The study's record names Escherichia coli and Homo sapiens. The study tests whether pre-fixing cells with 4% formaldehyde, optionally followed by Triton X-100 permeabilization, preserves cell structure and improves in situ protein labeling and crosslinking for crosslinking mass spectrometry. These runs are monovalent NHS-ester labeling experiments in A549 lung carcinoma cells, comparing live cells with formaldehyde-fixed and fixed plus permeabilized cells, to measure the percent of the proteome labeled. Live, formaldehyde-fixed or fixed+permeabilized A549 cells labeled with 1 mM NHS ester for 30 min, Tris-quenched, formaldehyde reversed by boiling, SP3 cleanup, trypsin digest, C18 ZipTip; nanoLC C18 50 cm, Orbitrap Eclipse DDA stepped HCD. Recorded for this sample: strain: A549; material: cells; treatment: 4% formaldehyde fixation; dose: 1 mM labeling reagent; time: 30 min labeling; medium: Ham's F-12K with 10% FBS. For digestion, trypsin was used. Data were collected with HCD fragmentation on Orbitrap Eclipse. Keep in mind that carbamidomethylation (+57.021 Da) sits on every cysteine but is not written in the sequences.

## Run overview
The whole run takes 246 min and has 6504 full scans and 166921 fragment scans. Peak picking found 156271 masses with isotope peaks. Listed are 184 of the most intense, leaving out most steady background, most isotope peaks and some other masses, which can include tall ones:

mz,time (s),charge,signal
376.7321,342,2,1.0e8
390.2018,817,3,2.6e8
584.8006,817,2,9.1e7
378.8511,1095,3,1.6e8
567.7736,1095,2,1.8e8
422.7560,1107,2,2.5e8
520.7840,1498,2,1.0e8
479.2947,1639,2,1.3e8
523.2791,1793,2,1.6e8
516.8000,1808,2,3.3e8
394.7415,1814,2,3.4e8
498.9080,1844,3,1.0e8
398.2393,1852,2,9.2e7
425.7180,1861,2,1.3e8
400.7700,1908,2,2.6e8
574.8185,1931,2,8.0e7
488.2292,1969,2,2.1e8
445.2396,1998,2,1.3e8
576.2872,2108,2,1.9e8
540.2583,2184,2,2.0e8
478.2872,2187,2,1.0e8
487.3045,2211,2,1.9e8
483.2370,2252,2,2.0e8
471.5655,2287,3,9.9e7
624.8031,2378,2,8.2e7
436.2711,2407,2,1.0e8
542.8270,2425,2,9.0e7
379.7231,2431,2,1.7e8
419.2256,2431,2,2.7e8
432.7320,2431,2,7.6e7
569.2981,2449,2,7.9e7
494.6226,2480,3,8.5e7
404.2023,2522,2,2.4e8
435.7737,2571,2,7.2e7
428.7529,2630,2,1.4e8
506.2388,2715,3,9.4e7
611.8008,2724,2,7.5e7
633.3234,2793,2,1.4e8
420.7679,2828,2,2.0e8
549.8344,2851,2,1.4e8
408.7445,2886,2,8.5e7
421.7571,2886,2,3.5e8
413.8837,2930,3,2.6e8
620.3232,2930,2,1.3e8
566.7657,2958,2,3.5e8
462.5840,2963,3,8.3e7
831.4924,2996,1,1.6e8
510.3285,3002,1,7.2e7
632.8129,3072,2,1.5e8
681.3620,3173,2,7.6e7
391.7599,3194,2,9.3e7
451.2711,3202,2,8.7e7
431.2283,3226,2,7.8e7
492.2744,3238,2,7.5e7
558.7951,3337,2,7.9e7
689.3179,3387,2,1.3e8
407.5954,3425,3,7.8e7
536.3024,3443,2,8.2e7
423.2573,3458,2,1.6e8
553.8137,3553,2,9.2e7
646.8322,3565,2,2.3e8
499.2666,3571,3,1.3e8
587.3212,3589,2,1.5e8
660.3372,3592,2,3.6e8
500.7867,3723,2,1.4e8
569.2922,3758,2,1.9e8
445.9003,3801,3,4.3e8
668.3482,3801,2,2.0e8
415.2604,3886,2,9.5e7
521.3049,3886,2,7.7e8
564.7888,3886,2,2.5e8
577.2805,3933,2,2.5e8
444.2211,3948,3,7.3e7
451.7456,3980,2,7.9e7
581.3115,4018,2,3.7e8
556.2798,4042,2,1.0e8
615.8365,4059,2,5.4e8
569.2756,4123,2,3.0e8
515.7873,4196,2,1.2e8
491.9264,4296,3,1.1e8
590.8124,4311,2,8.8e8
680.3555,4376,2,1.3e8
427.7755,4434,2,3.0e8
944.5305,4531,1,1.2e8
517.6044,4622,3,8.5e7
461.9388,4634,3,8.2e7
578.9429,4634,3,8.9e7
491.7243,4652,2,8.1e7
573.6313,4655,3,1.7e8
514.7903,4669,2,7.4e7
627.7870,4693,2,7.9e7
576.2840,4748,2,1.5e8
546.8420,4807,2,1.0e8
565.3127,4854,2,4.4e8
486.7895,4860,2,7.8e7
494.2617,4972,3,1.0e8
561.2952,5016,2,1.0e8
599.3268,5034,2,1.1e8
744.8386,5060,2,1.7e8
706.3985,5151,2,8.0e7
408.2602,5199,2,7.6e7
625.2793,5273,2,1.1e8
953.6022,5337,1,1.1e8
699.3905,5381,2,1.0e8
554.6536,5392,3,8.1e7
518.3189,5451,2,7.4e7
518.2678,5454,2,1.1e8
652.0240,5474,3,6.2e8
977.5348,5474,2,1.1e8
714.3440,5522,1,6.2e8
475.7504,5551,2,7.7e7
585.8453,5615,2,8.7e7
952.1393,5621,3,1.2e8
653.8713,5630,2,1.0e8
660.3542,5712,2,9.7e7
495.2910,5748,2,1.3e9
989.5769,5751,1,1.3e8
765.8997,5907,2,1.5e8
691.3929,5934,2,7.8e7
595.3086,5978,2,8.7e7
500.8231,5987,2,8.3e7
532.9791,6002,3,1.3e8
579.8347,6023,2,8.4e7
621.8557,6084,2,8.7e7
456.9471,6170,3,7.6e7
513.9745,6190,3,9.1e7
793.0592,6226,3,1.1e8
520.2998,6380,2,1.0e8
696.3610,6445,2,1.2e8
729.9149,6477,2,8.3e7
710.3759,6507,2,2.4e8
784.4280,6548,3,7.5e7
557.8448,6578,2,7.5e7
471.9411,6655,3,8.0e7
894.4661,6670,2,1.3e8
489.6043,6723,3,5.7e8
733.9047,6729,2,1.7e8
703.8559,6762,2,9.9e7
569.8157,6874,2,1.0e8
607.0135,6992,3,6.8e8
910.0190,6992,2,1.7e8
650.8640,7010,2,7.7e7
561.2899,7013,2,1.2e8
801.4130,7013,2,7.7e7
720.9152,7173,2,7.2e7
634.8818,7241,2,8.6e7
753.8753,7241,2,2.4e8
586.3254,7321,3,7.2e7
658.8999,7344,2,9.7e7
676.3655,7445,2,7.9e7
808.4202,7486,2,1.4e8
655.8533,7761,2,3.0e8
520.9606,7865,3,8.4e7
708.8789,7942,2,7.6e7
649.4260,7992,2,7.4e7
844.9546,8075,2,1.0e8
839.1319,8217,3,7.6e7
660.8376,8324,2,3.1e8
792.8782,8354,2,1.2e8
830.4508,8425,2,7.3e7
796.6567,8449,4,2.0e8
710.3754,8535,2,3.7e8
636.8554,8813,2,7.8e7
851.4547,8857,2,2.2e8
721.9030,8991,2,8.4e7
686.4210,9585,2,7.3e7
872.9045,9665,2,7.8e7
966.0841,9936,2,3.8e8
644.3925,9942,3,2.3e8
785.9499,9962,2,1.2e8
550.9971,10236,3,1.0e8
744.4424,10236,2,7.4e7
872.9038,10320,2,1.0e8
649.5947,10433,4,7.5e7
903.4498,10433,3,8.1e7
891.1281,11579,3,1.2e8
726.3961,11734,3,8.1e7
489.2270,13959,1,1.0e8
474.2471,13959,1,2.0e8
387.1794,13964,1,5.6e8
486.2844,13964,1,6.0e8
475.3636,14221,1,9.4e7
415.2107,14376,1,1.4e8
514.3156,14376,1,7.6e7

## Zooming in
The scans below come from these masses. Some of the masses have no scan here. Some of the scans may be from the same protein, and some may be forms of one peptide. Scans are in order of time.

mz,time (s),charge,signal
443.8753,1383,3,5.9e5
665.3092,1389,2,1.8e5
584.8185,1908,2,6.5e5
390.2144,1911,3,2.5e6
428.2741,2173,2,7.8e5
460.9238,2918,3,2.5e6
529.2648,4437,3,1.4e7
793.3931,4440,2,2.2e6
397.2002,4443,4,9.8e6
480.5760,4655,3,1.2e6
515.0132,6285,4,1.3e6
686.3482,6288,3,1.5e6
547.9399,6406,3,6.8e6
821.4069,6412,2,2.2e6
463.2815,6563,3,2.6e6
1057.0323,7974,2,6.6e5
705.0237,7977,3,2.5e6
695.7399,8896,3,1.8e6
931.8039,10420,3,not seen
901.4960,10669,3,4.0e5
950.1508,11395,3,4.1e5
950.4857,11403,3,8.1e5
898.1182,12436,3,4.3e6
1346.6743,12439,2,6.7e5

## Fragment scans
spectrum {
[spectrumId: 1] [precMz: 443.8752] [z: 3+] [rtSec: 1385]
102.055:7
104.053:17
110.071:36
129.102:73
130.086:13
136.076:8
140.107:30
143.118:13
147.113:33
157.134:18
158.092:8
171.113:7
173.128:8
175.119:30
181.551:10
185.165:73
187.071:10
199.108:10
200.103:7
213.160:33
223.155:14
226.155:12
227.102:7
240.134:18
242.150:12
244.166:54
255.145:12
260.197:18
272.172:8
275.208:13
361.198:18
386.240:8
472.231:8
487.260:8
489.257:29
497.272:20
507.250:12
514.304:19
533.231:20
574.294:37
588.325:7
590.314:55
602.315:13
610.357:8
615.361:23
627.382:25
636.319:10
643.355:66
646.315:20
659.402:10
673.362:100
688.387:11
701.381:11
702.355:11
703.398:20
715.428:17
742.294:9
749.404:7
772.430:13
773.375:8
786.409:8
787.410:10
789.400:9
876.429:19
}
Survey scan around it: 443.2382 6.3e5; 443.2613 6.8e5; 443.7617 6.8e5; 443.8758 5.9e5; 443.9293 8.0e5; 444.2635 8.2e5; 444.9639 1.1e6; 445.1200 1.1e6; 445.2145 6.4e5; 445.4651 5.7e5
Assignments: 175.119 is y1, 361.198 is y2, 489.257 is y3, 588.325 is y4, 789.400 is y6, 876.429 is y7, 507.250 is y8²⁺, 742.294 is b7, 158.092 is y1-NH3, 472.231 is y3-NH3, 104.053 is imm(M), 110.071 is imm(H)
Potential peptides:
1. MGQHSSNVQWR, high, 99%
From: E3 SUMO-protein ligase RanBP2 (RANBP2, P49792)

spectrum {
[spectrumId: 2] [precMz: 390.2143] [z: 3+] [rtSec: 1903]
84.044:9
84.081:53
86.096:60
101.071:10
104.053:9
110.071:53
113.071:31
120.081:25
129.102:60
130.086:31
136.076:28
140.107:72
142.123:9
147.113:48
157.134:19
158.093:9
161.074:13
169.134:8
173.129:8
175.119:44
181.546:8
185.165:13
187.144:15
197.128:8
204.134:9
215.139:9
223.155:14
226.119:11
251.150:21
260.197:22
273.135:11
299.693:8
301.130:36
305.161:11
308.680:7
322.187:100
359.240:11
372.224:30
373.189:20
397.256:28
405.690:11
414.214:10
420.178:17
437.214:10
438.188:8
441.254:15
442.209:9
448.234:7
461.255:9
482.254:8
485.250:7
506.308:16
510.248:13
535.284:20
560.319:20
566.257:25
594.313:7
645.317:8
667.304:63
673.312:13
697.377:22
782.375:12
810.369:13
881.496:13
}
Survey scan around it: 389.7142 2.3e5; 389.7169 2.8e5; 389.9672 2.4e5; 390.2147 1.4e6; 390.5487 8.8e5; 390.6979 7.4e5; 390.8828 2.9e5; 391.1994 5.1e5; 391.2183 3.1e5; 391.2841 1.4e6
Assignments: 147.113 is y1, 260.197 is y2, 397.256 is y3, 560.319 is y4, 697.377 is y5, 881.496 is y6, 441.254 is y6²⁺, 535.284 is y8²⁺, 305.161 is b5²⁺, 130.086 is y1-NH3, 129.102 is a2, 373.189 is int GMK[Propionyl], 414.214 is int YHL, 438.188 is int HYH, 485.250 is int K[Propionyl]HY, 510.248 is int GMK[Propionyl]H, 84.081 is imm(K-NH3), 86.096 is imm(L/I), 104.053 is imm(M), 110.071 is imm(H), 136.076 is imm(Y)
Potential peptides:
1. VGMK[Propionyl]HYHLK, fairly high, 90%
From: Large ribosomal subunit protein uL15 (RPL27A, P46776)

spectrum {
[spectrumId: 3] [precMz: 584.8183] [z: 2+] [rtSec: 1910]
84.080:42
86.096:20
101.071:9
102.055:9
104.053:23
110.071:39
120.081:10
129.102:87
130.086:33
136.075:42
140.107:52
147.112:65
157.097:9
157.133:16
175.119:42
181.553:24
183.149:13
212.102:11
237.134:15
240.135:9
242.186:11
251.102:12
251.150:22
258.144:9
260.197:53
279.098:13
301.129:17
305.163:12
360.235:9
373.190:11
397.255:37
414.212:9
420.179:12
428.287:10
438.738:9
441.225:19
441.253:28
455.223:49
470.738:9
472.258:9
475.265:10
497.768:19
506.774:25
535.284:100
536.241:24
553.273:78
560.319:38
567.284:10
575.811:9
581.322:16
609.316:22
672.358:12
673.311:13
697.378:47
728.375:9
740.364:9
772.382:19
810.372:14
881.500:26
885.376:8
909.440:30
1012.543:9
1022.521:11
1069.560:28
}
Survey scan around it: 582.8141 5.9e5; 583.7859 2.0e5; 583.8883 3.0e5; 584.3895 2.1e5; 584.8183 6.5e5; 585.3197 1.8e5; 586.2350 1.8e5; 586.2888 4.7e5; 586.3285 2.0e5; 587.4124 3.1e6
Same neutral mass as scan 2, in a different charge state and at about the same time. Recurring here: that scan's y1, y2, y3, y4, y5, y6, y6²⁺ and y8²⁺.
Assignments: 147.112 is y1, 260.197 is y2, 397.255 is y3, 560.319 is y4, 697.378 is y5, 881.500 is y6, 441.253 is y6²⁺, 1012.543 is y7, 506.774 is y7²⁺, 1069.560 is y8, 535.284 is y8²⁺, 157.097 is b2, 472.258 is b4, 609.316 is b5, 305.163 is b5²⁺, 772.382 is b6, 909.440 is b7, 455.223 is b7²⁺, 1022.521 is b8, 130.086 is y1-NH3, 242.186 is y2-H2O, 129.102 is a2, 581.322 is a5, 575.811 is prec-H2O²⁺, 251.150 is int HL, 301.129 is int HY, 373.190 is int GMK[Propionyl], 414.212 is int YHL, 84.080 is imm(K-NH3), 86.096 is imm(L/I), 104.053 is imm(M), 110.071 is imm(H), 136.075 is imm(Y)
Potential peptides:
1. VGMK[Propionyl]HYHLK, fairly high, 90%
From: Large ribosomal subunit protein uL15 (RPL27A, P46776)

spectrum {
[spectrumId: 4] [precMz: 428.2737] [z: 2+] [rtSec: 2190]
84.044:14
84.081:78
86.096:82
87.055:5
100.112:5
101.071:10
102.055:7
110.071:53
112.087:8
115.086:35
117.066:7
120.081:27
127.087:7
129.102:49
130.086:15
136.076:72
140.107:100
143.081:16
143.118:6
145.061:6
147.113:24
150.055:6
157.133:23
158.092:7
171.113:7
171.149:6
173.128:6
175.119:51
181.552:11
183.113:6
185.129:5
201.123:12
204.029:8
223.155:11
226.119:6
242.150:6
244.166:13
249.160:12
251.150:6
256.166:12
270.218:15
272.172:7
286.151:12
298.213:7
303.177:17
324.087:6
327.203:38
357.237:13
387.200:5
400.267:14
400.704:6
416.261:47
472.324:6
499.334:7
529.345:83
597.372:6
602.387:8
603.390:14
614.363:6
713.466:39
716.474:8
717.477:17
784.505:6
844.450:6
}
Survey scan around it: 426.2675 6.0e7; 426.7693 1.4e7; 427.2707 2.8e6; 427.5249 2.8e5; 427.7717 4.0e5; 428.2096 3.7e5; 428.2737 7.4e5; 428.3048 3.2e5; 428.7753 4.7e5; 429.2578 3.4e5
Assignments: 175.119 is y1, 303.177 is y2, 416.261 is y3, 529.345 is y4, 713.466 is y5, 357.237 is y5²⁺, 784.505 is y6, 143.081 is b2, 327.203 is b3, 158.092 is y1-NH3, 286.151 is y2-NH3, 115.086 is a2, 84.044 is imm(Q-NH3), 86.096 is imm(L/I), 101.071 is imm(Q), 112.087 is imm(R-NH3)
Potential peptides:
1. AAK[Propionyl]LIQR, fairly high, 90%
From: E3 SUMO-protein ligase RanBP2 (RANBP2, P49792) (or a close relative)

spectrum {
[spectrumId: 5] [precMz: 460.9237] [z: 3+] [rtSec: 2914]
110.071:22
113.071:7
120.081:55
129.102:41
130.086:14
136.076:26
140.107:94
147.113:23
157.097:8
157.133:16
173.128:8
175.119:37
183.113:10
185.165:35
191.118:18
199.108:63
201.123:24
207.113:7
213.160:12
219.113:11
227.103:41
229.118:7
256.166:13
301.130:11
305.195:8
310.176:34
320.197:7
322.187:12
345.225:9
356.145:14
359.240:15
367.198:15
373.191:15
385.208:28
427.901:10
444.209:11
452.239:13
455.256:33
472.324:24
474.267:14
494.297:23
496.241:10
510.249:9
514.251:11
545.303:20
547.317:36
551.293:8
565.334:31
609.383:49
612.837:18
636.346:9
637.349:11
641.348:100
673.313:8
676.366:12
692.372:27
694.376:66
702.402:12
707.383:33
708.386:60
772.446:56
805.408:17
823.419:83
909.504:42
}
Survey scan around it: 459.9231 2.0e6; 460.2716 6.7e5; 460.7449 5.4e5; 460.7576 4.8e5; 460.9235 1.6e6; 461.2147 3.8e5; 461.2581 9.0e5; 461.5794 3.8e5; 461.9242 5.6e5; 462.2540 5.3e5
Relative to scan 3, the neutral mass is about 212.13 Da heavier. The peaks in common include that scan's b2. Moved by the same mass: scan 3's y1 to 359.240 (y2 here), y2 to 472.324 (y3 here), y3 to 609.383 (y4 here), y4 to 772.446 (y5 here), y5 to 909.504 (y6 here).
Assignments: 175.119 is y1, 359.240 is y2, 472.324 is y3, 609.383 is y4, 305.195 is y4²⁺, 772.446 is y5, 909.504 is y6, 455.256 is y6²⁺, 547.317 is y7²⁺, 612.837 is y8²⁺, 641.348 is y9²⁺, 427.901 is y9³⁺, 157.097 is b2, 129.102 is a2, 373.191 is int GMK[Propionyl], 510.249 is int GMK[Propionyl]H, 110.071 is imm(H), 136.076 is imm(Y)
Potential peptides:
1. VGMK[Propionyl]HYHLK[Propionyl]R, fairly high, 90%
From: Large ribosomal subunit protein uL15 (RPL27A, P46776)

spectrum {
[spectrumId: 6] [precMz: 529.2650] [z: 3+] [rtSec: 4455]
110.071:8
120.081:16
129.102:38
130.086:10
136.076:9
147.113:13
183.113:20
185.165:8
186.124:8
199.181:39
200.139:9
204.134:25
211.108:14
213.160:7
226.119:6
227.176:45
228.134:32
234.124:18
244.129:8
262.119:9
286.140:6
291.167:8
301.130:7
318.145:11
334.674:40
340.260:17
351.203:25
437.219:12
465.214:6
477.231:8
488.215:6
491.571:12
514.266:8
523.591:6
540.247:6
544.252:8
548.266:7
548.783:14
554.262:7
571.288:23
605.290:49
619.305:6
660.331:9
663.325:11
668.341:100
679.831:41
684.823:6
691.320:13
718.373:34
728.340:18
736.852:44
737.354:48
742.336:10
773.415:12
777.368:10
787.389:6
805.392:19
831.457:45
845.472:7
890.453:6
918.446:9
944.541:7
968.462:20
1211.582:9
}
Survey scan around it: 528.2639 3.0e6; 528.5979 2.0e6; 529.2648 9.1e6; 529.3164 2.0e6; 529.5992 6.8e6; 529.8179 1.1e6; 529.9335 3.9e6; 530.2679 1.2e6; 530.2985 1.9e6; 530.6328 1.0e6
Assignments: 147.113 is y1, 204.134 is y2, 351.203 is y3, 514.266 is y4, 571.288 is y5, 668.341 is y6, 334.674 is y6²⁺, 805.392 is y7, 968.462 is y8, 548.783 is y9²⁺, 1211.582 is y10, 679.831 is y11²⁺, 736.852 is y12²⁺, 491.571 is y12³⁺, 228.134 is b2, 918.446 is b7, 129.102 is y1-H2O, 130.086 is y1-NH3, 186.124 is y2-H2O, 554.262 is y5-NH3, 728.340 is y12-NH3²⁺, 211.108 is b2-NH3, 200.139 is a2, 890.453 is a7, 523.591 is prec-NH3³⁺, 234.124 is int NF-CO, 244.129 is int DK, 262.119 is int NF, 301.130 is int YH, 318.145 is int PGY, 465.214 is int PGYF, 544.252 is int DKYH, 110.071 is imm(H), 120.081 is imm(F), 136.076 is imm(Y), 737.354 is y12²⁺ iso1
Potential peptides:
1. INFDKYHPGYFGK, high, 99%
From: Large ribosomal subunit protein uL15 (RPL27A, P46776)

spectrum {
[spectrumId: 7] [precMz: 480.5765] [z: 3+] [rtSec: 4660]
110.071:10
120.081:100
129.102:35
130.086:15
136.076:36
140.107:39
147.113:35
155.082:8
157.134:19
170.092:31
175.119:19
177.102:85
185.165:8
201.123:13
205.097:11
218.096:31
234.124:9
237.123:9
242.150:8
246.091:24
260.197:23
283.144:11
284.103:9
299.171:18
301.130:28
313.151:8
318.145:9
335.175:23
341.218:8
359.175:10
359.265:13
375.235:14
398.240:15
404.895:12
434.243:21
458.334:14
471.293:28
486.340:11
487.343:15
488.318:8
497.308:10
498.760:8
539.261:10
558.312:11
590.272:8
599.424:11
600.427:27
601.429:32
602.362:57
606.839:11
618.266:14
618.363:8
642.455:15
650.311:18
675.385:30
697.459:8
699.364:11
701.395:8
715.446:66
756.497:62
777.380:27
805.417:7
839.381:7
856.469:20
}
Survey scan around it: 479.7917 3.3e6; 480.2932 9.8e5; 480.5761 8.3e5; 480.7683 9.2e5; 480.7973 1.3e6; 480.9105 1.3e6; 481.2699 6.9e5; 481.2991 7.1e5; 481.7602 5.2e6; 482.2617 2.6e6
Assignments: 147.113 is y1, 335.175 is y3, 434.243 is y4, 618.363 is y5, 675.385 is y6, 301.130 is b2, 618.266 is b5, 129.102 is y1-H2O, 130.086 is y1-NH3, 318.145 is y3-NH3, 590.272 is a5, 341.218 is int GK[Propionyl]V, 398.240 is int GK[Propionyl]VG, 110.071 is imm(H), 120.081 is imm(F), 136.076 is imm(Y)
Potential peptides:
1. YHPGYFGK[Propionyl]VGMK, fairly high, 90%
From: Large ribosomal subunit protein uL15 (RPL27A, P46776)

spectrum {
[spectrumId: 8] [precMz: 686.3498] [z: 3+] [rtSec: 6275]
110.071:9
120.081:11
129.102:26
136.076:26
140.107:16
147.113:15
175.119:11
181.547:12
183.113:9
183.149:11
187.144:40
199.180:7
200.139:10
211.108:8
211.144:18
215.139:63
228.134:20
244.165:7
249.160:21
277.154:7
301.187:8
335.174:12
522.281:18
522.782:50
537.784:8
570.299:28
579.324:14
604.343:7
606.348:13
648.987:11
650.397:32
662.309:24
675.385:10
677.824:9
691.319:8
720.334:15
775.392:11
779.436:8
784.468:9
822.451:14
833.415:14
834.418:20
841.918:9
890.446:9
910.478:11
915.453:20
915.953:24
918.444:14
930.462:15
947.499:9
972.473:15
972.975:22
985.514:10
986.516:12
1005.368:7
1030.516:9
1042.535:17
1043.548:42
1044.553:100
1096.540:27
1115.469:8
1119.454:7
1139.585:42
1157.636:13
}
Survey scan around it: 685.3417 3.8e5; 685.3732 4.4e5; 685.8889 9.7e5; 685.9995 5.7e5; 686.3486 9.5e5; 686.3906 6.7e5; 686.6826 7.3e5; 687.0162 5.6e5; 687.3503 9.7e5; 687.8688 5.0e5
Against scan 7, the neutral mass is about 617.32 Da heavier. Recurring here: that scan's y1, y3 and y6. Shifted by that mass: scan 7's b2 to 918.444 (b7 here).
Assignments: 147.113 is y1, 335.174 is y3, 675.385 is y6, 822.451 is y7, 985.514 is y8, 1042.535 is y9, 1139.585 is y10, 570.299 is y10²⁺, 841.918 is y14²⁺, 915.453 is y15²⁺, 972.473 is y16²⁺, 228.134 is b2, 918.444 is b7, 720.334 is b12²⁺, 890.446 is b15²⁺, 129.102 is y1-H2O, 211.108 is b2-NH3, 200.139 is a2, 110.071 is imm(H), 120.081 is imm(F), 136.076 is imm(Y), 915.953 is y15²⁺ iso1, 972.975 is y16²⁺ iso1
Potential peptides:
1. INFDKYHPGYFGK[Propionyl]VGMK, fairly high, 85%
From: Large ribosomal subunit protein uL15 (RPL27A, P46776)

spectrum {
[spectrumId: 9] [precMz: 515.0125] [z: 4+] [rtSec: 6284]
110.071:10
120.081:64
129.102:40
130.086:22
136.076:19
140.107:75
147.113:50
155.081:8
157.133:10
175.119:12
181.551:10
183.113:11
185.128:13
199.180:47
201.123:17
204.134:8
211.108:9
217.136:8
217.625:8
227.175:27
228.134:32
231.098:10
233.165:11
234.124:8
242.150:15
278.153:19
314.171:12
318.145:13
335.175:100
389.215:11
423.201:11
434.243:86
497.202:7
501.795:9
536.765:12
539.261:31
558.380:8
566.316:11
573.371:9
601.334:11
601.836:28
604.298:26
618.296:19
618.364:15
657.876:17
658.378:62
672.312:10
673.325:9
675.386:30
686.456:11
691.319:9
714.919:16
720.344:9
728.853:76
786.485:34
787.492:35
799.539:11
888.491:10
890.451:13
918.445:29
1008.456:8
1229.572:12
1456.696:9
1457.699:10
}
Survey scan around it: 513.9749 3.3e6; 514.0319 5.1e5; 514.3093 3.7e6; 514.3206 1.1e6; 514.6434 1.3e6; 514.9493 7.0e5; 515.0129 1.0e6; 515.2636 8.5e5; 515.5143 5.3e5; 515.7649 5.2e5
The same neutral mass as scan 8, at another charge and at about the same time. The peaks in common include scan 8's b2, b7, b12²⁺, b15²⁺, y1, y3 and y6.
Assignments: 147.113 is y1, 278.153 is y2, 335.175 is y3, 434.243 is y4, 217.625 is y4²⁺, 618.364 is y5, 675.386 is y6, 228.134 is b2, 918.445 is b7, 536.765 is b9²⁺, 618.296 is b10²⁺, 720.344 is b12²⁺, 890.451 is b15²⁺, 129.102 is y1-H2O, 130.086 is y1-NH3, 318.145 is y3-NH3, 601.334 is y5-NH3, 211.108 is b2-NH3, 155.081 is int PG, 242.150 is int GK[Propionyl], 110.071 is imm(H), 120.081 is imm(F), 136.076 is imm(Y)
Potential peptides:
1. INFDKYHPGYFGK[Propionyl]VGMK, fairly high, 90%
From: Large ribosomal subunit protein uL15 (RPL27A, P46776)

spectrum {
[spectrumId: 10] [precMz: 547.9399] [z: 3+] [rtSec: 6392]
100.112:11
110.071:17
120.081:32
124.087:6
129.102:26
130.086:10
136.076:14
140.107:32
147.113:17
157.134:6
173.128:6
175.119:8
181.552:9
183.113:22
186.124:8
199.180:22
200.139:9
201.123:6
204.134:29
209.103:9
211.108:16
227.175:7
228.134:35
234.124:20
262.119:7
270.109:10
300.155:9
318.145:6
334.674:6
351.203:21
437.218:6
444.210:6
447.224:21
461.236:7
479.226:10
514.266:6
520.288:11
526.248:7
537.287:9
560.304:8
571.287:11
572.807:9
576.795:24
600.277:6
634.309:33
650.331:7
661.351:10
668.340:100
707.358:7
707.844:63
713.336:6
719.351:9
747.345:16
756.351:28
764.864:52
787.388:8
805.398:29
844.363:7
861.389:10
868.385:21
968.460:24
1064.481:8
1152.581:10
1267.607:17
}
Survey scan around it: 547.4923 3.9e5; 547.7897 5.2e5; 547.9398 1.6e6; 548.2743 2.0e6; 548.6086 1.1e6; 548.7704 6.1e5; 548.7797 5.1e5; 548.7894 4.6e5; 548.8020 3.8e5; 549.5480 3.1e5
Relative to scan 6, the neutral mass is about 56.02 Da heavier. The peaks in common include that scan's y2, y3, y4, y5, y6, y6²⁺, y7 and y8. Shifted by that mass, divided by the ion's charge: scan 6's y9²⁺ to 576.795, y10 to 1267.607, y11²⁺ to 707.844, y12²⁺ to 764.864.
Assignments: 147.113 is y1, 204.134 is y2, 351.203 is y3, 514.266 is y4, 571.287 is y5, 668.340 is y6, 334.674 is y6²⁺, 805.398 is y7, 968.460 is y8, 1152.581 is y9, 576.795 is y9²⁺, 1267.607 is y10, 634.309 is y10²⁺, 707.844 is y11²⁺, 764.864 is y12²⁺, 228.134 is b2, 129.102 is y1-H2O, 130.086 is y1-NH3, 186.124 is y2-H2O, 756.351 is y12-NH3²⁺, 211.108 is b2-NH3, 479.226 is b7-NH3²⁺, 200.139 is a2, 234.124 is int NF-CO, 262.119 is int NF, 300.155 is int DK[Propionyl], 318.145 is int PGY, 447.224 is int FDK[Propionyl], 600.277 is int DK[Propionyl]YH, 110.071 is imm(H), 120.081 is imm(F), 136.076 is imm(Y)
Potential peptides:
1. INFDK[Propionyl]YHPGYFGK, fairly high, 90%
From: Large ribosomal subunit protein uL15 (RPL27A, P46776)

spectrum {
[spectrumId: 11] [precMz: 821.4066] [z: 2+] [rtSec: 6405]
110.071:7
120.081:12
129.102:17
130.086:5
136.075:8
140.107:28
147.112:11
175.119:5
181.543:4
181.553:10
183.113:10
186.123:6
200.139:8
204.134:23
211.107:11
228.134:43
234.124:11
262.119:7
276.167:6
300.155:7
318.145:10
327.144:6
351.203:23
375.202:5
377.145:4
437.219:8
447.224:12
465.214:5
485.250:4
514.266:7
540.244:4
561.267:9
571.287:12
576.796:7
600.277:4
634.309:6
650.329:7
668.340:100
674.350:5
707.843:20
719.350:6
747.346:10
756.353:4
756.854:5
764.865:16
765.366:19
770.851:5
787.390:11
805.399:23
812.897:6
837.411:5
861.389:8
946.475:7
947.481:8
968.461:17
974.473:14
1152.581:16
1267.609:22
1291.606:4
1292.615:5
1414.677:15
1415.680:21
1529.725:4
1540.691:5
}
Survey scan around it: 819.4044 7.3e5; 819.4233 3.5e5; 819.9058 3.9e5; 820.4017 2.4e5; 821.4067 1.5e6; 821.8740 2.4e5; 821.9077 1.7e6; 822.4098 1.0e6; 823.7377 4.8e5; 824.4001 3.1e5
Same neutral mass as scan 10, at another charge and at about the same time. Shared peaks include scan 10's y7, y8, y9, y9²⁺, y10, y10²⁺, y11²⁺ and y12²⁺.
Assignments: 147.112 is y1, 204.134 is y2, 351.203 is y3, 514.266 is y4, 571.287 is y5, 668.340 is y6, 805.399 is y7, 968.461 is y8, 1152.581 is y9, 576.796 is y9²⁺, 1267.609 is y10, 634.309 is y10²⁺, 1414.677 is y11, 707.843 is y11²⁺, 764.865 is y12²⁺, 228.134 is b2, 375.202 is b3, 674.350 is b5, 837.411 is b6, 974.473 is b7, 1291.606 is b10, 129.102 is y1-H2O, 130.086 is y1-NH3, 186.123 is y2-H2O, 756.353 is y12-NH3²⁺, 211.107 is b2-NH3, 200.139 is a2, 946.475 is a7, 812.897 is prec-NH3²⁺, 234.124 is int NF-CO, 262.119 is int NF, 300.155 is int DK[Propionyl], 318.145 is int PGY, 377.145 is int NFD, 447.224 is int FDK[Propionyl], 465.214 is int PGYF, 485.250 is int K[Propionyl]YH, 561.267 is int NFDK[Propionyl], 600.277 is int DK[Propionyl]YH, 110.071 is imm(H), 120.081 is imm(F), 136.075 is imm(Y), 756.854 is y12-NH3²⁺ iso1, 765.366 is y12²⁺ iso1, 947.481 is a7 iso1, 1292.615 is b10 iso1, 1415.680 is y11 iso1
Potential peptides:
1. INFDK[Propionyl]YHPGYFGK, fairly high, 90%
From: Large ribosomal subunit protein uL15 (RPL27A, P46776)

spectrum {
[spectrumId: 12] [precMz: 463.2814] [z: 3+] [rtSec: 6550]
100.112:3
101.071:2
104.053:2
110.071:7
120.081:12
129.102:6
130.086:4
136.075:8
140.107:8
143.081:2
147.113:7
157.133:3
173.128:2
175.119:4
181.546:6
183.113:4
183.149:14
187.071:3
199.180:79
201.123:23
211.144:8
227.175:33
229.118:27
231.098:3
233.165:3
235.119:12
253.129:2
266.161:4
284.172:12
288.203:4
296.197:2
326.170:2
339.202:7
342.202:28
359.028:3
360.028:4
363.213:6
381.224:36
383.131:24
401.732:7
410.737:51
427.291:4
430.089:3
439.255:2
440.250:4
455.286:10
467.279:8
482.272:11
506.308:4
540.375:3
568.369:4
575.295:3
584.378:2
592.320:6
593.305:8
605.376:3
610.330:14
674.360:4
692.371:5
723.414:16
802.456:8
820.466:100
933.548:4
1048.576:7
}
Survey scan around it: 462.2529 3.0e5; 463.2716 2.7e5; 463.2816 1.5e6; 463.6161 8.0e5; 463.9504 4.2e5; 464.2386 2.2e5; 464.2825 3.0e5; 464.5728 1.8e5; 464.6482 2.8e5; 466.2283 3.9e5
Assignments: 147.113 is y1, 284.172 is y2, 381.224 is y3, 482.272 is y4, 610.330 is y5, 723.414 is y6, 820.466 is y7, 410.737 is y7²⁺, 933.548 is y8, 467.279 is y8²⁺, 1048.576 is y9, 227.175 is b2, 455.286 is b4, 568.369 is b5, 129.102 is y1-H2O, 130.086 is y1-NH3, 266.161 is y2-H2O, 363.213 is y3-H2O, 592.320 is y5-H2O, 593.305 is y5-NH3, 802.456 is y7-H2O, 401.732 is y7-H2O²⁺, 199.180 is a2, 427.291 is a4, 540.375 is a5, 183.149 is int IP-CO, 201.123 is int LD-CO, 211.144 is int IP, 229.118 is int LD, 235.119 is int PH, 326.170 is int DIP, 339.202 is int PLQ, 342.202 is int LLD, 439.255 is int LDIP, 440.250 is int PLQT, 674.360 is int PLQTPH, 101.071 is imm(Q), 110.071 is imm(H)
Potential peptides:
1. LLLDIPLQTPHK, high, 99%
From: E3 SUMO-protein ligase RanBP2 (RANBP2, P49792) (or a close relative)

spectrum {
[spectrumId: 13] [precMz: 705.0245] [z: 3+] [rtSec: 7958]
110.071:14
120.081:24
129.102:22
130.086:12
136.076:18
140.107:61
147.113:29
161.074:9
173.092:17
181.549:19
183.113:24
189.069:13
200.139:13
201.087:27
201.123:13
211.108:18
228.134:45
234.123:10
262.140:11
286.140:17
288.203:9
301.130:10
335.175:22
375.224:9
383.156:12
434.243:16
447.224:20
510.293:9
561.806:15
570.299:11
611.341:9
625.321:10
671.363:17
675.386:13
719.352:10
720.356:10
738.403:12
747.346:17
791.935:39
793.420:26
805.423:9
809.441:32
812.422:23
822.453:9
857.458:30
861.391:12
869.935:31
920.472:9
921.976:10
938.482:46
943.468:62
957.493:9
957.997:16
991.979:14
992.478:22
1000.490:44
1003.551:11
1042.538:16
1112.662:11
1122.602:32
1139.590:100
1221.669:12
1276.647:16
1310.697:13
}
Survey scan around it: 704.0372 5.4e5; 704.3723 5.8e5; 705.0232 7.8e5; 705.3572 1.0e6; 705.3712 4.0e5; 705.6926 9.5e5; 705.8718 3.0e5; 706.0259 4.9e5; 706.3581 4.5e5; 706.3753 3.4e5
Relative to scan 8, the neutral mass is about 56.02 Da heavier. Shared peaks include scan 8's b2, y1, y3, y6, y7, y9, y10 and y10²⁺. Shifted by that mass, divided by the ion's charge: scan 8's y14²⁺ to 869.935, y15²⁺ to 943.468, y16²⁺ to 1000.490.
Assignments: 147.113 is y1, 335.175 is y3, 434.243 is y4, 675.386 is y6, 822.453 is y7, 1042.538 is y9, 1139.590 is y10, 570.299 is y10²⁺, 1276.647 is y11, 720.356 is y12²⁺, 812.422 is y13²⁺, 869.935 is y14²⁺, 943.468 is y15²⁺, 1000.490 is y16²⁺, 228.134 is b2, 129.102 is y1-H2O, 130.086 is y1-NH3, 805.423 is y7-NH3, 991.979 is y16-NH3²⁺, 211.108 is b2-NH3, 200.139 is a2, 161.074 is int GM-CO, 189.069 is int GM, 301.130 is int YH, 447.224 is int FDK[Propionyl], 110.071 is imm(H), 120.081 is imm(F), 136.076 is imm(Y), 992.478 is y16-NH3²⁺ iso1
Potential peptides:
1. INFDK[Propionyl]YHPGYFGK[Propionyl]VGMK, fairly high, 90%
From: Large ribosomal subunit protein uL15 (RPL27A, P46776)

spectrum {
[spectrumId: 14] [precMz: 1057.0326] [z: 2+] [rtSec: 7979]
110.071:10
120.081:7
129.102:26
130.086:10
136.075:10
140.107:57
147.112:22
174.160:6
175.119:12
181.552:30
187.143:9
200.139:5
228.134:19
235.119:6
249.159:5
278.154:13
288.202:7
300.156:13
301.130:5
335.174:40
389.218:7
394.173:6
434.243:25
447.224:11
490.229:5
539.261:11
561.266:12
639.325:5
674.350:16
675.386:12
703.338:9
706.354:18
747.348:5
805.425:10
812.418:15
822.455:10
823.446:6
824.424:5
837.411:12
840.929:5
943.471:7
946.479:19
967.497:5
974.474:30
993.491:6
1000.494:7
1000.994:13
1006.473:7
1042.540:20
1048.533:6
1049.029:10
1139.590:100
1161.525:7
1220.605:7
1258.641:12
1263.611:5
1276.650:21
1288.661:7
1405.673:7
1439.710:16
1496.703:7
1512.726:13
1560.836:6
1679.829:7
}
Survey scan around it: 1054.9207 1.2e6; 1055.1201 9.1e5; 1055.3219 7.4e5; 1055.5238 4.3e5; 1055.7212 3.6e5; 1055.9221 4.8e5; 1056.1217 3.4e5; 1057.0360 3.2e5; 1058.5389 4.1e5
The same neutral mass as scan 13, at another charge and at about the same time. Shared peaks include scan 13's y6, y7, y9, y10, y11, y13²⁺, y15²⁺ and y16²⁺.
Assignments: 147.112 is y1, 278.154 is y2, 335.174 is y3, 434.243 is y4, 675.386 is y6, 822.455 is y7, 1042.540 is y9, 1139.590 is y10, 1276.650 is y11, 1439.710 is y12, 812.418 is y13²⁺, 943.471 is y15²⁺, 1000.494 is y16²⁺, 228.134 is b2, 490.229 is b4, 674.350 is b5, 837.411 is b6, 974.474 is b7, 1679.829 is b13, 129.102 is y1-H2O, 130.086 is y1-NH3, 805.425 is y7-NH3, 200.139 is a2, 946.479 is a7, 235.119 is int HP, 300.156 is int DK[Propionyl], 301.130 is int YH, 389.218 is int FGK[Propionyl], 447.224 is int FDK[Propionyl], 561.266 is int NFDK[Propionyl], 706.354 is int PGYFGK[Propionyl], 110.071 is imm(H), 120.081 is imm(F), 136.075 is imm(Y), 1000.994 is y16²⁺ iso1
Potential peptides:
1. INFDK[Propionyl]YHPGYFGK[Propionyl]VGMK, fairly high, 90%
From: Large ribosomal subunit protein uL15 (RPL27A, P46776)

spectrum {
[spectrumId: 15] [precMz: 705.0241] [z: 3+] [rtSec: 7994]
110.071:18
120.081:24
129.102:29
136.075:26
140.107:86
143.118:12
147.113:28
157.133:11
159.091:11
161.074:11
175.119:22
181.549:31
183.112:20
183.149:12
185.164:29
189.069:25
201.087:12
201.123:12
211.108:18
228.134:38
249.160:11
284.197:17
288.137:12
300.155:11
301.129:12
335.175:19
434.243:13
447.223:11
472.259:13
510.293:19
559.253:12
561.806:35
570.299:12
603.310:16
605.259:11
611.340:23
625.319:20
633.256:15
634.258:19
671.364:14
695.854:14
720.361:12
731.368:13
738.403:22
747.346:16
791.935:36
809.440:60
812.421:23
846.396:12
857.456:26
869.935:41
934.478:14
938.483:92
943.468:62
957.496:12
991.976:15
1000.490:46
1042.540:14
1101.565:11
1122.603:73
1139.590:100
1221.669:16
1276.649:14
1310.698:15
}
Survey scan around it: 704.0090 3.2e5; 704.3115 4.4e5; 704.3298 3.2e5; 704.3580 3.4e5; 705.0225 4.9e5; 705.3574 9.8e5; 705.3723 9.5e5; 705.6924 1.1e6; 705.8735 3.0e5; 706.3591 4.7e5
The same neutral mass as scan 14, at another charge and at about the same time. The peaks in common include scan 14's y3, y4, y9, y10, y11, y13²⁺, y15²⁺ and y16²⁺.
Assignments: 147.113 is y1, 335.175 is y3, 434.243 is y4, 1042.540 is y9, 1139.590 is y10, 570.299 is y10²⁺, 1276.649 is y11, 720.361 is y12²⁺, 812.421 is y13²⁺, 869.935 is y14²⁺, 943.468 is y15²⁺, 1000.490 is y16²⁺, 228.134 is b2, 129.102 is y1-H2O, 991.976 is y16-NH3²⁺, 211.108 is b2-NH3, 288.137 is int VGM, 447.223 is int FDK[Propionyl], 472.259 is int K[Propionyl]VGM, 110.071 is imm(H), 120.081 is imm(F), 136.075 is imm(Y)
Potential peptides:
1. INFDK[Propionyl]YHPGYFGK[Propionyl]VGMK, fairly high, 90%
From: Large ribosomal subunit protein uL15 (RPL27A, P46776)

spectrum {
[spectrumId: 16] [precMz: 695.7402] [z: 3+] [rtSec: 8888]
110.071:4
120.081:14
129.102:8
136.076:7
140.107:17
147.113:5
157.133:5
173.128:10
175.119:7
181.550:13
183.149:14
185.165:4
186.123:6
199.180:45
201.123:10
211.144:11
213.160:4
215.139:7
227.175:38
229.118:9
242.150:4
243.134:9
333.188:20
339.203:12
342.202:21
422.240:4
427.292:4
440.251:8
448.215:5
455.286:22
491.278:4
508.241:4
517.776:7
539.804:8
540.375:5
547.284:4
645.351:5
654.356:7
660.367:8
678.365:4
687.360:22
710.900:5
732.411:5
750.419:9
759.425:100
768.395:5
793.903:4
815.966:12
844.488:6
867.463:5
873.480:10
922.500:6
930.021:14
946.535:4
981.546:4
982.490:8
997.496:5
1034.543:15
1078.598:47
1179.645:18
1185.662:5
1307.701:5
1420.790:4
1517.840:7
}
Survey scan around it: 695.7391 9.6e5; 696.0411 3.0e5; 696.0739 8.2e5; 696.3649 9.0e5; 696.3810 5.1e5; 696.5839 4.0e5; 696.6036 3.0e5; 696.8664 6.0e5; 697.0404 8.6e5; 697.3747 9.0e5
Compared with scan 12, this peptide measures about 697.38 Da heavier. The peaks in common include scan 12's b2 and b4. Moved by the same mass: scan 12's y1 to 844.488 (y7 here), y2 to 981.546 (y8 here), y3 to 1078.598 (y9 here), y4 to 1179.645 (y10 here), y5 to 1307.701 (y11 here).
Assignments: 175.119 is y1, 333.188 is y3, 448.215 is y4, 547.284 is y5, 660.367 is y6, 844.488 is y7, 981.546 is y8, 491.278 is y8²⁺, 1078.598 is y9, 539.804 is y9²⁺, 1179.645 is y10, 1307.701 is y11, 654.356 is y11²⁺, 1420.790 is y12, 710.900 is y12²⁺, 1517.840 is y13, 759.425 is y13²⁺, 815.966 is y14²⁺, 873.480 is y15²⁺, 930.021 is y16²⁺, 227.175 is b2, 455.286 is b4, 645.351 is y11-H2O²⁺, 750.419 is y13-H2O²⁺, 199.180 is a2, 427.292 is a4, 183.149 is int IP-CO, 185.165 is int LV-CO, 201.123 is int LD-CO, 211.144 is int IP, 213.160 is int LV, 229.118 is int LD, 242.150 is int LQ, 339.203 is int PLQ, 342.202 is int LLD, 440.251 is int PLQT, 110.071 is imm(H)
Potential peptides:
1. LLLDIPLQTPHK[Propionyl]LVDTGR, fairly high, 90%
From: E3 SUMO-protein ligase RanBP2 (RANBP2, P49792) (or a close relative)

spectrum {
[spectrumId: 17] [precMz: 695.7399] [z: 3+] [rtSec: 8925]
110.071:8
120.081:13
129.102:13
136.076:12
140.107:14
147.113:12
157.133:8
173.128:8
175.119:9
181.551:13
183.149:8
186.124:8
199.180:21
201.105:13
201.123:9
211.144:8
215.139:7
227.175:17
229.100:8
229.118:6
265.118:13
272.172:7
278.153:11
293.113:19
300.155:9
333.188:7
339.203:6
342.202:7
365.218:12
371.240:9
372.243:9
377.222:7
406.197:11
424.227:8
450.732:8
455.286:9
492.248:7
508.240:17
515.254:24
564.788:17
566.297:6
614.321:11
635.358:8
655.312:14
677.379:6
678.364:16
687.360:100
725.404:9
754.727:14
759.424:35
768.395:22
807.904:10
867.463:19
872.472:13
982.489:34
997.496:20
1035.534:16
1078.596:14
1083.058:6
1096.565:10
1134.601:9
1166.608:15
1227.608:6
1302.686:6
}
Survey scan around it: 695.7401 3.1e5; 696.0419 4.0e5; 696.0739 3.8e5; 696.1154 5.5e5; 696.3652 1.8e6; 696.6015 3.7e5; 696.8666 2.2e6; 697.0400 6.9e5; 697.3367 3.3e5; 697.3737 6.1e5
Assignments: 175.119 is y1, 333.188 is y3, 1078.596 is y9, 759.424 is y13²⁺, 227.175 is b2, 455.286 is b4, 199.180 is a2, 110.071 is imm(H)
Potential peptides:
1. LLLDIPLQTPHK[Propionyl]LVDTGR, very low, 35%
From: E3 SUMO-protein ligase RanBP2 (RANBP2, P49792) (or a close relative), if the peptide is right

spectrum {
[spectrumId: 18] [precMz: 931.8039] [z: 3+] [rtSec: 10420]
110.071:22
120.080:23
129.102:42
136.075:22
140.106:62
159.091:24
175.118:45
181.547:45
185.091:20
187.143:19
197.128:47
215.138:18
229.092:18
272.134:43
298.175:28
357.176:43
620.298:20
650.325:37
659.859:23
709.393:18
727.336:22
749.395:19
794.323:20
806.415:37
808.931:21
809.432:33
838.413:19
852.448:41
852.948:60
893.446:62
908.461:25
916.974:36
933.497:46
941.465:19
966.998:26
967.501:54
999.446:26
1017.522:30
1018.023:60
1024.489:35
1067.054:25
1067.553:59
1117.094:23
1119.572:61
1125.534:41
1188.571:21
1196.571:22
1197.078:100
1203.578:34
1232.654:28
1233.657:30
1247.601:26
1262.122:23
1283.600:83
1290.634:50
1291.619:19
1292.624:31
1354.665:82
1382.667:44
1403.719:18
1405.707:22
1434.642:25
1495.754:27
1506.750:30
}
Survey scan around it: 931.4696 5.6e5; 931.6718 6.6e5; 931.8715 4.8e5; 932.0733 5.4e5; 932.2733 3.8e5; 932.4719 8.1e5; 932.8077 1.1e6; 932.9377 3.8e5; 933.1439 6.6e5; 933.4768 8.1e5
Assignments: 175.118 is y1, 620.298 is y5, 933.497 is y8, 1119.572 is y9, 1232.654 is y10, 272.134 is b2, 794.323 is b6, 120.080 is imm(F), 159.091 is imm(W), 1233.657 is y10 iso1
Potential peptides:
1. RN[Deamidated]QSFCPTVNLDKLWTLVSEQTR, fairly high, 85%
From: Large ribosomal subunit protein uL15 (RPL27A, P46776)

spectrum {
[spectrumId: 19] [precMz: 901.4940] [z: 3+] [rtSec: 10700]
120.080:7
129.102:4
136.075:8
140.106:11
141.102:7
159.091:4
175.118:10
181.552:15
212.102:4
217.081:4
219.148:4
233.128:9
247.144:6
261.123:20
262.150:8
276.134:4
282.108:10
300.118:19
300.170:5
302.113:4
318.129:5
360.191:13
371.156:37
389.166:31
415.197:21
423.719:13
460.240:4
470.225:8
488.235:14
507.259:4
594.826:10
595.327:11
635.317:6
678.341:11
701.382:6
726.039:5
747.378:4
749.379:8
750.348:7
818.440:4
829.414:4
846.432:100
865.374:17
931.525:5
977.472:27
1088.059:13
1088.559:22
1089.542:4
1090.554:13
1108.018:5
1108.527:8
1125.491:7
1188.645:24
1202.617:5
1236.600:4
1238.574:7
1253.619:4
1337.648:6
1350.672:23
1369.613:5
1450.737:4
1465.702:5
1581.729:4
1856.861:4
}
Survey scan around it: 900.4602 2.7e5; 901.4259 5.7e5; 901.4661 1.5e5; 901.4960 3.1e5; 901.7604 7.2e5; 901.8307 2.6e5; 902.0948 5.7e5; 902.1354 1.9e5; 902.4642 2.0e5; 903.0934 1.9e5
Assignments: nothing assigned
Potential peptides: unassigned

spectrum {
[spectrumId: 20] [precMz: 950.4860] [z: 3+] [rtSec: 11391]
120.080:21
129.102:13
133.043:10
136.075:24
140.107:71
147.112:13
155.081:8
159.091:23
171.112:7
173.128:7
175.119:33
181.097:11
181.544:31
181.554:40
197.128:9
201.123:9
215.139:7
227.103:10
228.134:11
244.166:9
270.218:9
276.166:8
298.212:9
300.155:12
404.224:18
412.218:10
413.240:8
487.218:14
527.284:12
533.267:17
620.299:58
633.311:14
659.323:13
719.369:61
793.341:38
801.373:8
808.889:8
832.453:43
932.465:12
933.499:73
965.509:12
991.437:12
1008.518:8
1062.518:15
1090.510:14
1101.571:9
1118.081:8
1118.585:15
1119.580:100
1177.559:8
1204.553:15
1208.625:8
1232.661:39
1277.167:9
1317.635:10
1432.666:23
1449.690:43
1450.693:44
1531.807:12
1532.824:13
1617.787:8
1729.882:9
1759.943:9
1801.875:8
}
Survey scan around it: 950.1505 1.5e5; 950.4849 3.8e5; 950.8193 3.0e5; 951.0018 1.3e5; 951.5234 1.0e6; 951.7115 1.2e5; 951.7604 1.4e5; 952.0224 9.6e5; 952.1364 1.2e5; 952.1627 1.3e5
Assignments: 175.119 is y1, 276.166 is y2, 404.224 is y3, 533.267 is y4, 620.299 is y5, 719.369 is y6, 832.453 is y7, 933.499 is y8, 1119.580 is y9, 1232.661 is y10, 1531.807 is y12, 633.311 is b5, 793.341 is b6, 991.437 is b8, 1090.510 is b9, 1204.553 is b10, 1317.635 is b11, 659.323 is b11²⁺, 1432.666 is b12, 808.889 is b13²⁺, 1729.882 is b14, 1101.571 is y9-H2O, 487.218 is b8-H2O²⁺, 1062.518 is a9, 173.128 is int TV-CO, 197.128 is int TL-H2O, 201.123 is int TV, 215.139 is int TL, 228.134 is int NL, 270.218 is int K[Propionyl]L-CO, 298.212 is int K[Propionyl]L, 300.155 is int DK[Propionyl], 412.218 is int PTVN, 413.240 is int LDK[Propionyl], 527.284 is int NLDK[Propionyl], 120.080 is imm(F), 133.043 is imm(C(cam)), 159.091 is imm(W), 1532.824 is y12 iso1
Potential peptides:
1. RNQSFCPTVNLDK[Propionyl]LWTLVSEQTR picked at isotope +1, fairly high, 90%
From: Large ribosomal subunit protein uL15 (RPL27A, P46776)

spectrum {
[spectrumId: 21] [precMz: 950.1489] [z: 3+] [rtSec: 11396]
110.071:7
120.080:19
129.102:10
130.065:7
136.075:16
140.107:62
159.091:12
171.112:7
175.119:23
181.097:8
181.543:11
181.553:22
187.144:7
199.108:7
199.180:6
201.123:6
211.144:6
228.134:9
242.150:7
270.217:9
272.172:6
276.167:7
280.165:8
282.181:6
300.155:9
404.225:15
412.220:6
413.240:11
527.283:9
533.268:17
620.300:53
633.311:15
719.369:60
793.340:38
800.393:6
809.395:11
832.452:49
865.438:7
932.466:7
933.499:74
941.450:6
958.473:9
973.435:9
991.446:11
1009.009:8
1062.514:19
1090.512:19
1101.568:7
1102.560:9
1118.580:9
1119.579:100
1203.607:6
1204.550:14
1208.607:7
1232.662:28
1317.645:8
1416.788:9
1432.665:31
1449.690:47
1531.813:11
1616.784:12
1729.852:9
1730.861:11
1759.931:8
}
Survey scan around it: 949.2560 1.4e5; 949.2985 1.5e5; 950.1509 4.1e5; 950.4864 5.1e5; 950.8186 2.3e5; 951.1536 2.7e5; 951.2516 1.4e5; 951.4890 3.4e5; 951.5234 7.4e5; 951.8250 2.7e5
Compared with scan 18, this peptide measures about 55.04 Da heavier. The peaks in common include scan 18's y1, y5, y8, y9 and y10.
Assignments: 175.119 is y1, 276.167 is y2, 404.225 is y3, 533.268 is y4, 620.300 is y5, 719.369 is y6, 832.452 is y7, 933.499 is y8, 1119.579 is y9, 1232.662 is y10, 1416.788 is y11, 1531.813 is y12, 633.311 is b5, 793.340 is b6, 991.446 is b8, 1090.512 is b9, 1204.550 is b10, 1317.645 is b11, 1432.665 is b12, 1616.784 is b13, 865.438 is b14²⁺, 958.473 is b15²⁺, 1009.009 is b16²⁺, 1101.568 is y9-H2O, 1102.560 is y9-NH3, 973.435 is b8-H2O, 1062.514 is a9, 171.112 is int PT-CO, 181.097 is int PT-H2O, 199.108 is int PT, 201.123 is int TV, 228.134 is int NL, 300.155 is int DK[Propionyl], 412.220 is int PTVN, 413.240 is int LDK[Propionyl], 527.283 is int NLDK[Propionyl], 120.080 is imm(F), 159.091 is imm(W)
Potential peptides:
1. RNQSFCPTVNLDK[Propionyl]LWTLVSEQTR, fairly high, 90%
From: Large ribosomal subunit protein uL15 (RPL27A, P46776)

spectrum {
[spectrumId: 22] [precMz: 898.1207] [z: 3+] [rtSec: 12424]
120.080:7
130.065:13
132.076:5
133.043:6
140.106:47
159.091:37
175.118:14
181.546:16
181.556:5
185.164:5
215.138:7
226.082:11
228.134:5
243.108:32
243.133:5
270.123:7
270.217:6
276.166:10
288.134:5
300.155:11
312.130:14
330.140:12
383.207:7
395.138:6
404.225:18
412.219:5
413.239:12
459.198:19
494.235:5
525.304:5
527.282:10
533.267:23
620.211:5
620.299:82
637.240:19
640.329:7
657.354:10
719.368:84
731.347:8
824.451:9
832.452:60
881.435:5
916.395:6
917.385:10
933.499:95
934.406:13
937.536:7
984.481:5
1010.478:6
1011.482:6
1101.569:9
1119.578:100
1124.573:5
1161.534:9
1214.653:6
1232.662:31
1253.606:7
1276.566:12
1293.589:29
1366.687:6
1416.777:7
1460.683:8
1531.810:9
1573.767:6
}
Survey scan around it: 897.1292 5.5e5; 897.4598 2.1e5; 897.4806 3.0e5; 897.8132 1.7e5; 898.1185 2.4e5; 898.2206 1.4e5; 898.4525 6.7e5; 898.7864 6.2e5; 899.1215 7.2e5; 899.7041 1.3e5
Against scan 21, this peptide measures about 156.08 Da lighter. Recurring here: scan 21's y5, y6, y7, y8, y9, y10, y11 and y12. Moved by the same mass: that scan's b9 to 934.406 (b8 here), b11 to 1161.534 (b10 here), b12 to 1276.566 (b11 here), b13 to 1460.683 (b12 here).
Assignments: 175.118 is y1, 276.166 is y2, 404.225 is y3, 533.267 is y4, 620.299 is y5, 719.368 is y6, 832.452 is y7, 933.499 is y8, 1119.578 is y9, 1232.662 is y10, 1416.777 is y11, 1531.810 is y12, 243.108 is b2, 330.140 is b3, 637.240 is b5, 934.406 is b8, 1161.534 is b10, 1276.566 is b11, 1460.683 is b12, 1573.767 is b13, 1101.569 is y9-H2O, 1214.653 is y10-H2O, 226.082 is b2-NH3, 312.130 is b3-H2O, 459.198 is b4-H2O, 620.211 is b5-NH3, 916.395 is b8-H2O, 917.385 is b8-NH3, 215.138 is int TL, 228.134 is int NL, 270.123 is int WT-H2O, 288.134 is int WT, 300.155 is int DK[Propionyl], 395.138 is int SFC, 412.219 is int PTVN, 413.239 is int LDK[Propionyl], 525.304 is int PTVNL, 527.282 is int NLDK[Propionyl], 640.329 is int PTVNLD, 120.080 is imm(F), 133.043 is imm(C(cam)), 159.091 is imm(W)
Potential peptides:
1. NQSFCPTVNLDK[Propionyl]LWTLVSEQTR, fairly high, 90%
From: Large ribosomal subunit protein uL15 (RPL27A, P46776)

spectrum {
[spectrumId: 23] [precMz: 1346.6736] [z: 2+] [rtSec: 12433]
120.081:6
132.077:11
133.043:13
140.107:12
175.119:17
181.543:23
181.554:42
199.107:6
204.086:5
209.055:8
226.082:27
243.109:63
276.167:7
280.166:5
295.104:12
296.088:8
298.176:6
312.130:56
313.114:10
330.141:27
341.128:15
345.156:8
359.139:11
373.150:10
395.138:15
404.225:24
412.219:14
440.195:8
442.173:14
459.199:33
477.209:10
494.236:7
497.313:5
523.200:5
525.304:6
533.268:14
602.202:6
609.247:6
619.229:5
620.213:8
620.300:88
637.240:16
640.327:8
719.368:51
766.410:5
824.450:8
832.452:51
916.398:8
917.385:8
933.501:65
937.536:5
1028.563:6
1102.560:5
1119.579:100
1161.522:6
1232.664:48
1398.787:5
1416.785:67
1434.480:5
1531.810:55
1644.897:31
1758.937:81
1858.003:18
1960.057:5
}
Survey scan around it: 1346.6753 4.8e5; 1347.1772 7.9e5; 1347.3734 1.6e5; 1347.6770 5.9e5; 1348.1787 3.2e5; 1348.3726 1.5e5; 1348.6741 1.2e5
Same neutral mass as scan 22, at another charge and at about the same time. Shared peaks include that scan's y5, y6, y7, y8, y9, y10, y11 and y12.
Assignments: 175.119 is y1, 276.167 is y2, 404.225 is y3, 533.268 is y4, 620.300 is y5, 719.368 is y6, 832.452 is y7, 933.501 is y8, 1119.579 is y9, 1232.664 is y10, 1416.785 is y11, 1531.810 is y12, 766.410 is y12²⁺, 1644.897 is y13, 1758.937 is y14, 1858.003 is y15, 1028.563 is y17²⁺, 243.109 is b2, 330.141 is b3, 477.209 is b4, 637.240 is b5, 1102.560 is y9-NH3, 226.082 is b2-NH3, 312.130 is b3-H2O, 313.114 is b3-NH3, 459.199 is b4-H2O, 619.229 is b5-H2O, 620.213 is b5-NH3, 916.398 is b8-H2O, 917.385 is b8-NH3, 609.247 is a5, 199.107 is int PT, 280.166 is int PTV-H2O, 298.176 is int PTV, 341.128 is int CPT-H2O, 359.139 is int CPT, 395.138 is int SFC, 412.219 is int PTVN, 523.200 is int QSFC, 525.304 is int PTVNL, 640.327 is int PTVNLD, 120.081 is imm(F), 133.043 is imm(C(cam))
Potential peptides:
1. NQSFCPTVNLDK[Propionyl]LWTLVSEQTR, fairly high, 90%
From: Large ribosomal subunit protein uL15 (RPL27A, P46776)

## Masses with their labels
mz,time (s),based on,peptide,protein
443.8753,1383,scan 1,MGQHSSNVQWR,RANBP2
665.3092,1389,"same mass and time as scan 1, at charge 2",MGQHSSNVQWR,RANBP2
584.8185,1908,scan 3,VGMK[Propionyl]HYHLK,RPL27A
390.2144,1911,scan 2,VGMK[Propionyl]HYHLK,RPL27A
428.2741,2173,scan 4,AAK[Propionyl]LIQR,RANBP2 (or a close relative)
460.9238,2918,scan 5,VGMK[Propionyl]HYHLK[Propionyl]R,RPL27A
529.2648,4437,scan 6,INFDKYHPGYFGK,RPL27A
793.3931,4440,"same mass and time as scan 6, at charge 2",INFDKYHPGYFGK,RPL27A
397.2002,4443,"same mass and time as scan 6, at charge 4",INFDKYHPGYFGK,RPL27A
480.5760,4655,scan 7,YHPGYFGK[Propionyl]VGMK,RPL27A
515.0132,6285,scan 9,INFDKYHPGYFGK[Propionyl]VGMK,RPL27A
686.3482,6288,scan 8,INFDKYHPGYFGK[Propionyl]VGMK,RPL27A
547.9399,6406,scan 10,INFDK[Propionyl]YHPGYFGK,RPL27A
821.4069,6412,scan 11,INFDK[Propionyl]YHPGYFGK,RPL27A
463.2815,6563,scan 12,LLLDIPLQTPHK,RANBP2 (or a close relative)
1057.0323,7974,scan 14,INFDK[Propionyl]YHPGYFGK[Propionyl]VGMK,RPL27A
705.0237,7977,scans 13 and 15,INFDK[Propionyl]YHPGYFGK[Propionyl]VGMK,RPL27A
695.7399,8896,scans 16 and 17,LLLDIPLQTPHK[Propionyl]LVDTGR,RANBP2 (or a close relative)
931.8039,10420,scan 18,RN[Deamidated]QSFCPTVNLDKLWTLVSEQTR,RPL27A
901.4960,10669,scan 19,unknown,-
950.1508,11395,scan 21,RNQSFCPTVNLDK[Propionyl]LWTLVSEQTR,RPL27A
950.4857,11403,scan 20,RNQSFCPTVNLDK[Propionyl]LWTLVSEQTR picked at isotope +1,RPL27A
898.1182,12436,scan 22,NQSFCPTVNLDK[Propionyl]LWTLVSEQTR,RPL27A
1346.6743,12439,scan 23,NQSFCPTVNLDK[Propionyl]LWTLVSEQTR,RPL27A

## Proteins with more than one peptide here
- Scans 1, 4, 12 and 16: 4 peptides of E3 SUMO-protein ligase RanBP2 (RANBP2, P49792). These scans cover residues 300-310 and 2145-2169 of its 3224 residues. 3 of the peptides could also come from a close relative. Scan 17 may belong here too.
- Scans 2, 3, 5, 6, 7, 8, 9, 10, 11, 13, 14, 15, 18, 20, 21, 22 and 23: 7 peptides of Large ribosomal subunit protein uL15 (RPL27A, P46776). These scans cover residues 43-87 of its 148 residues.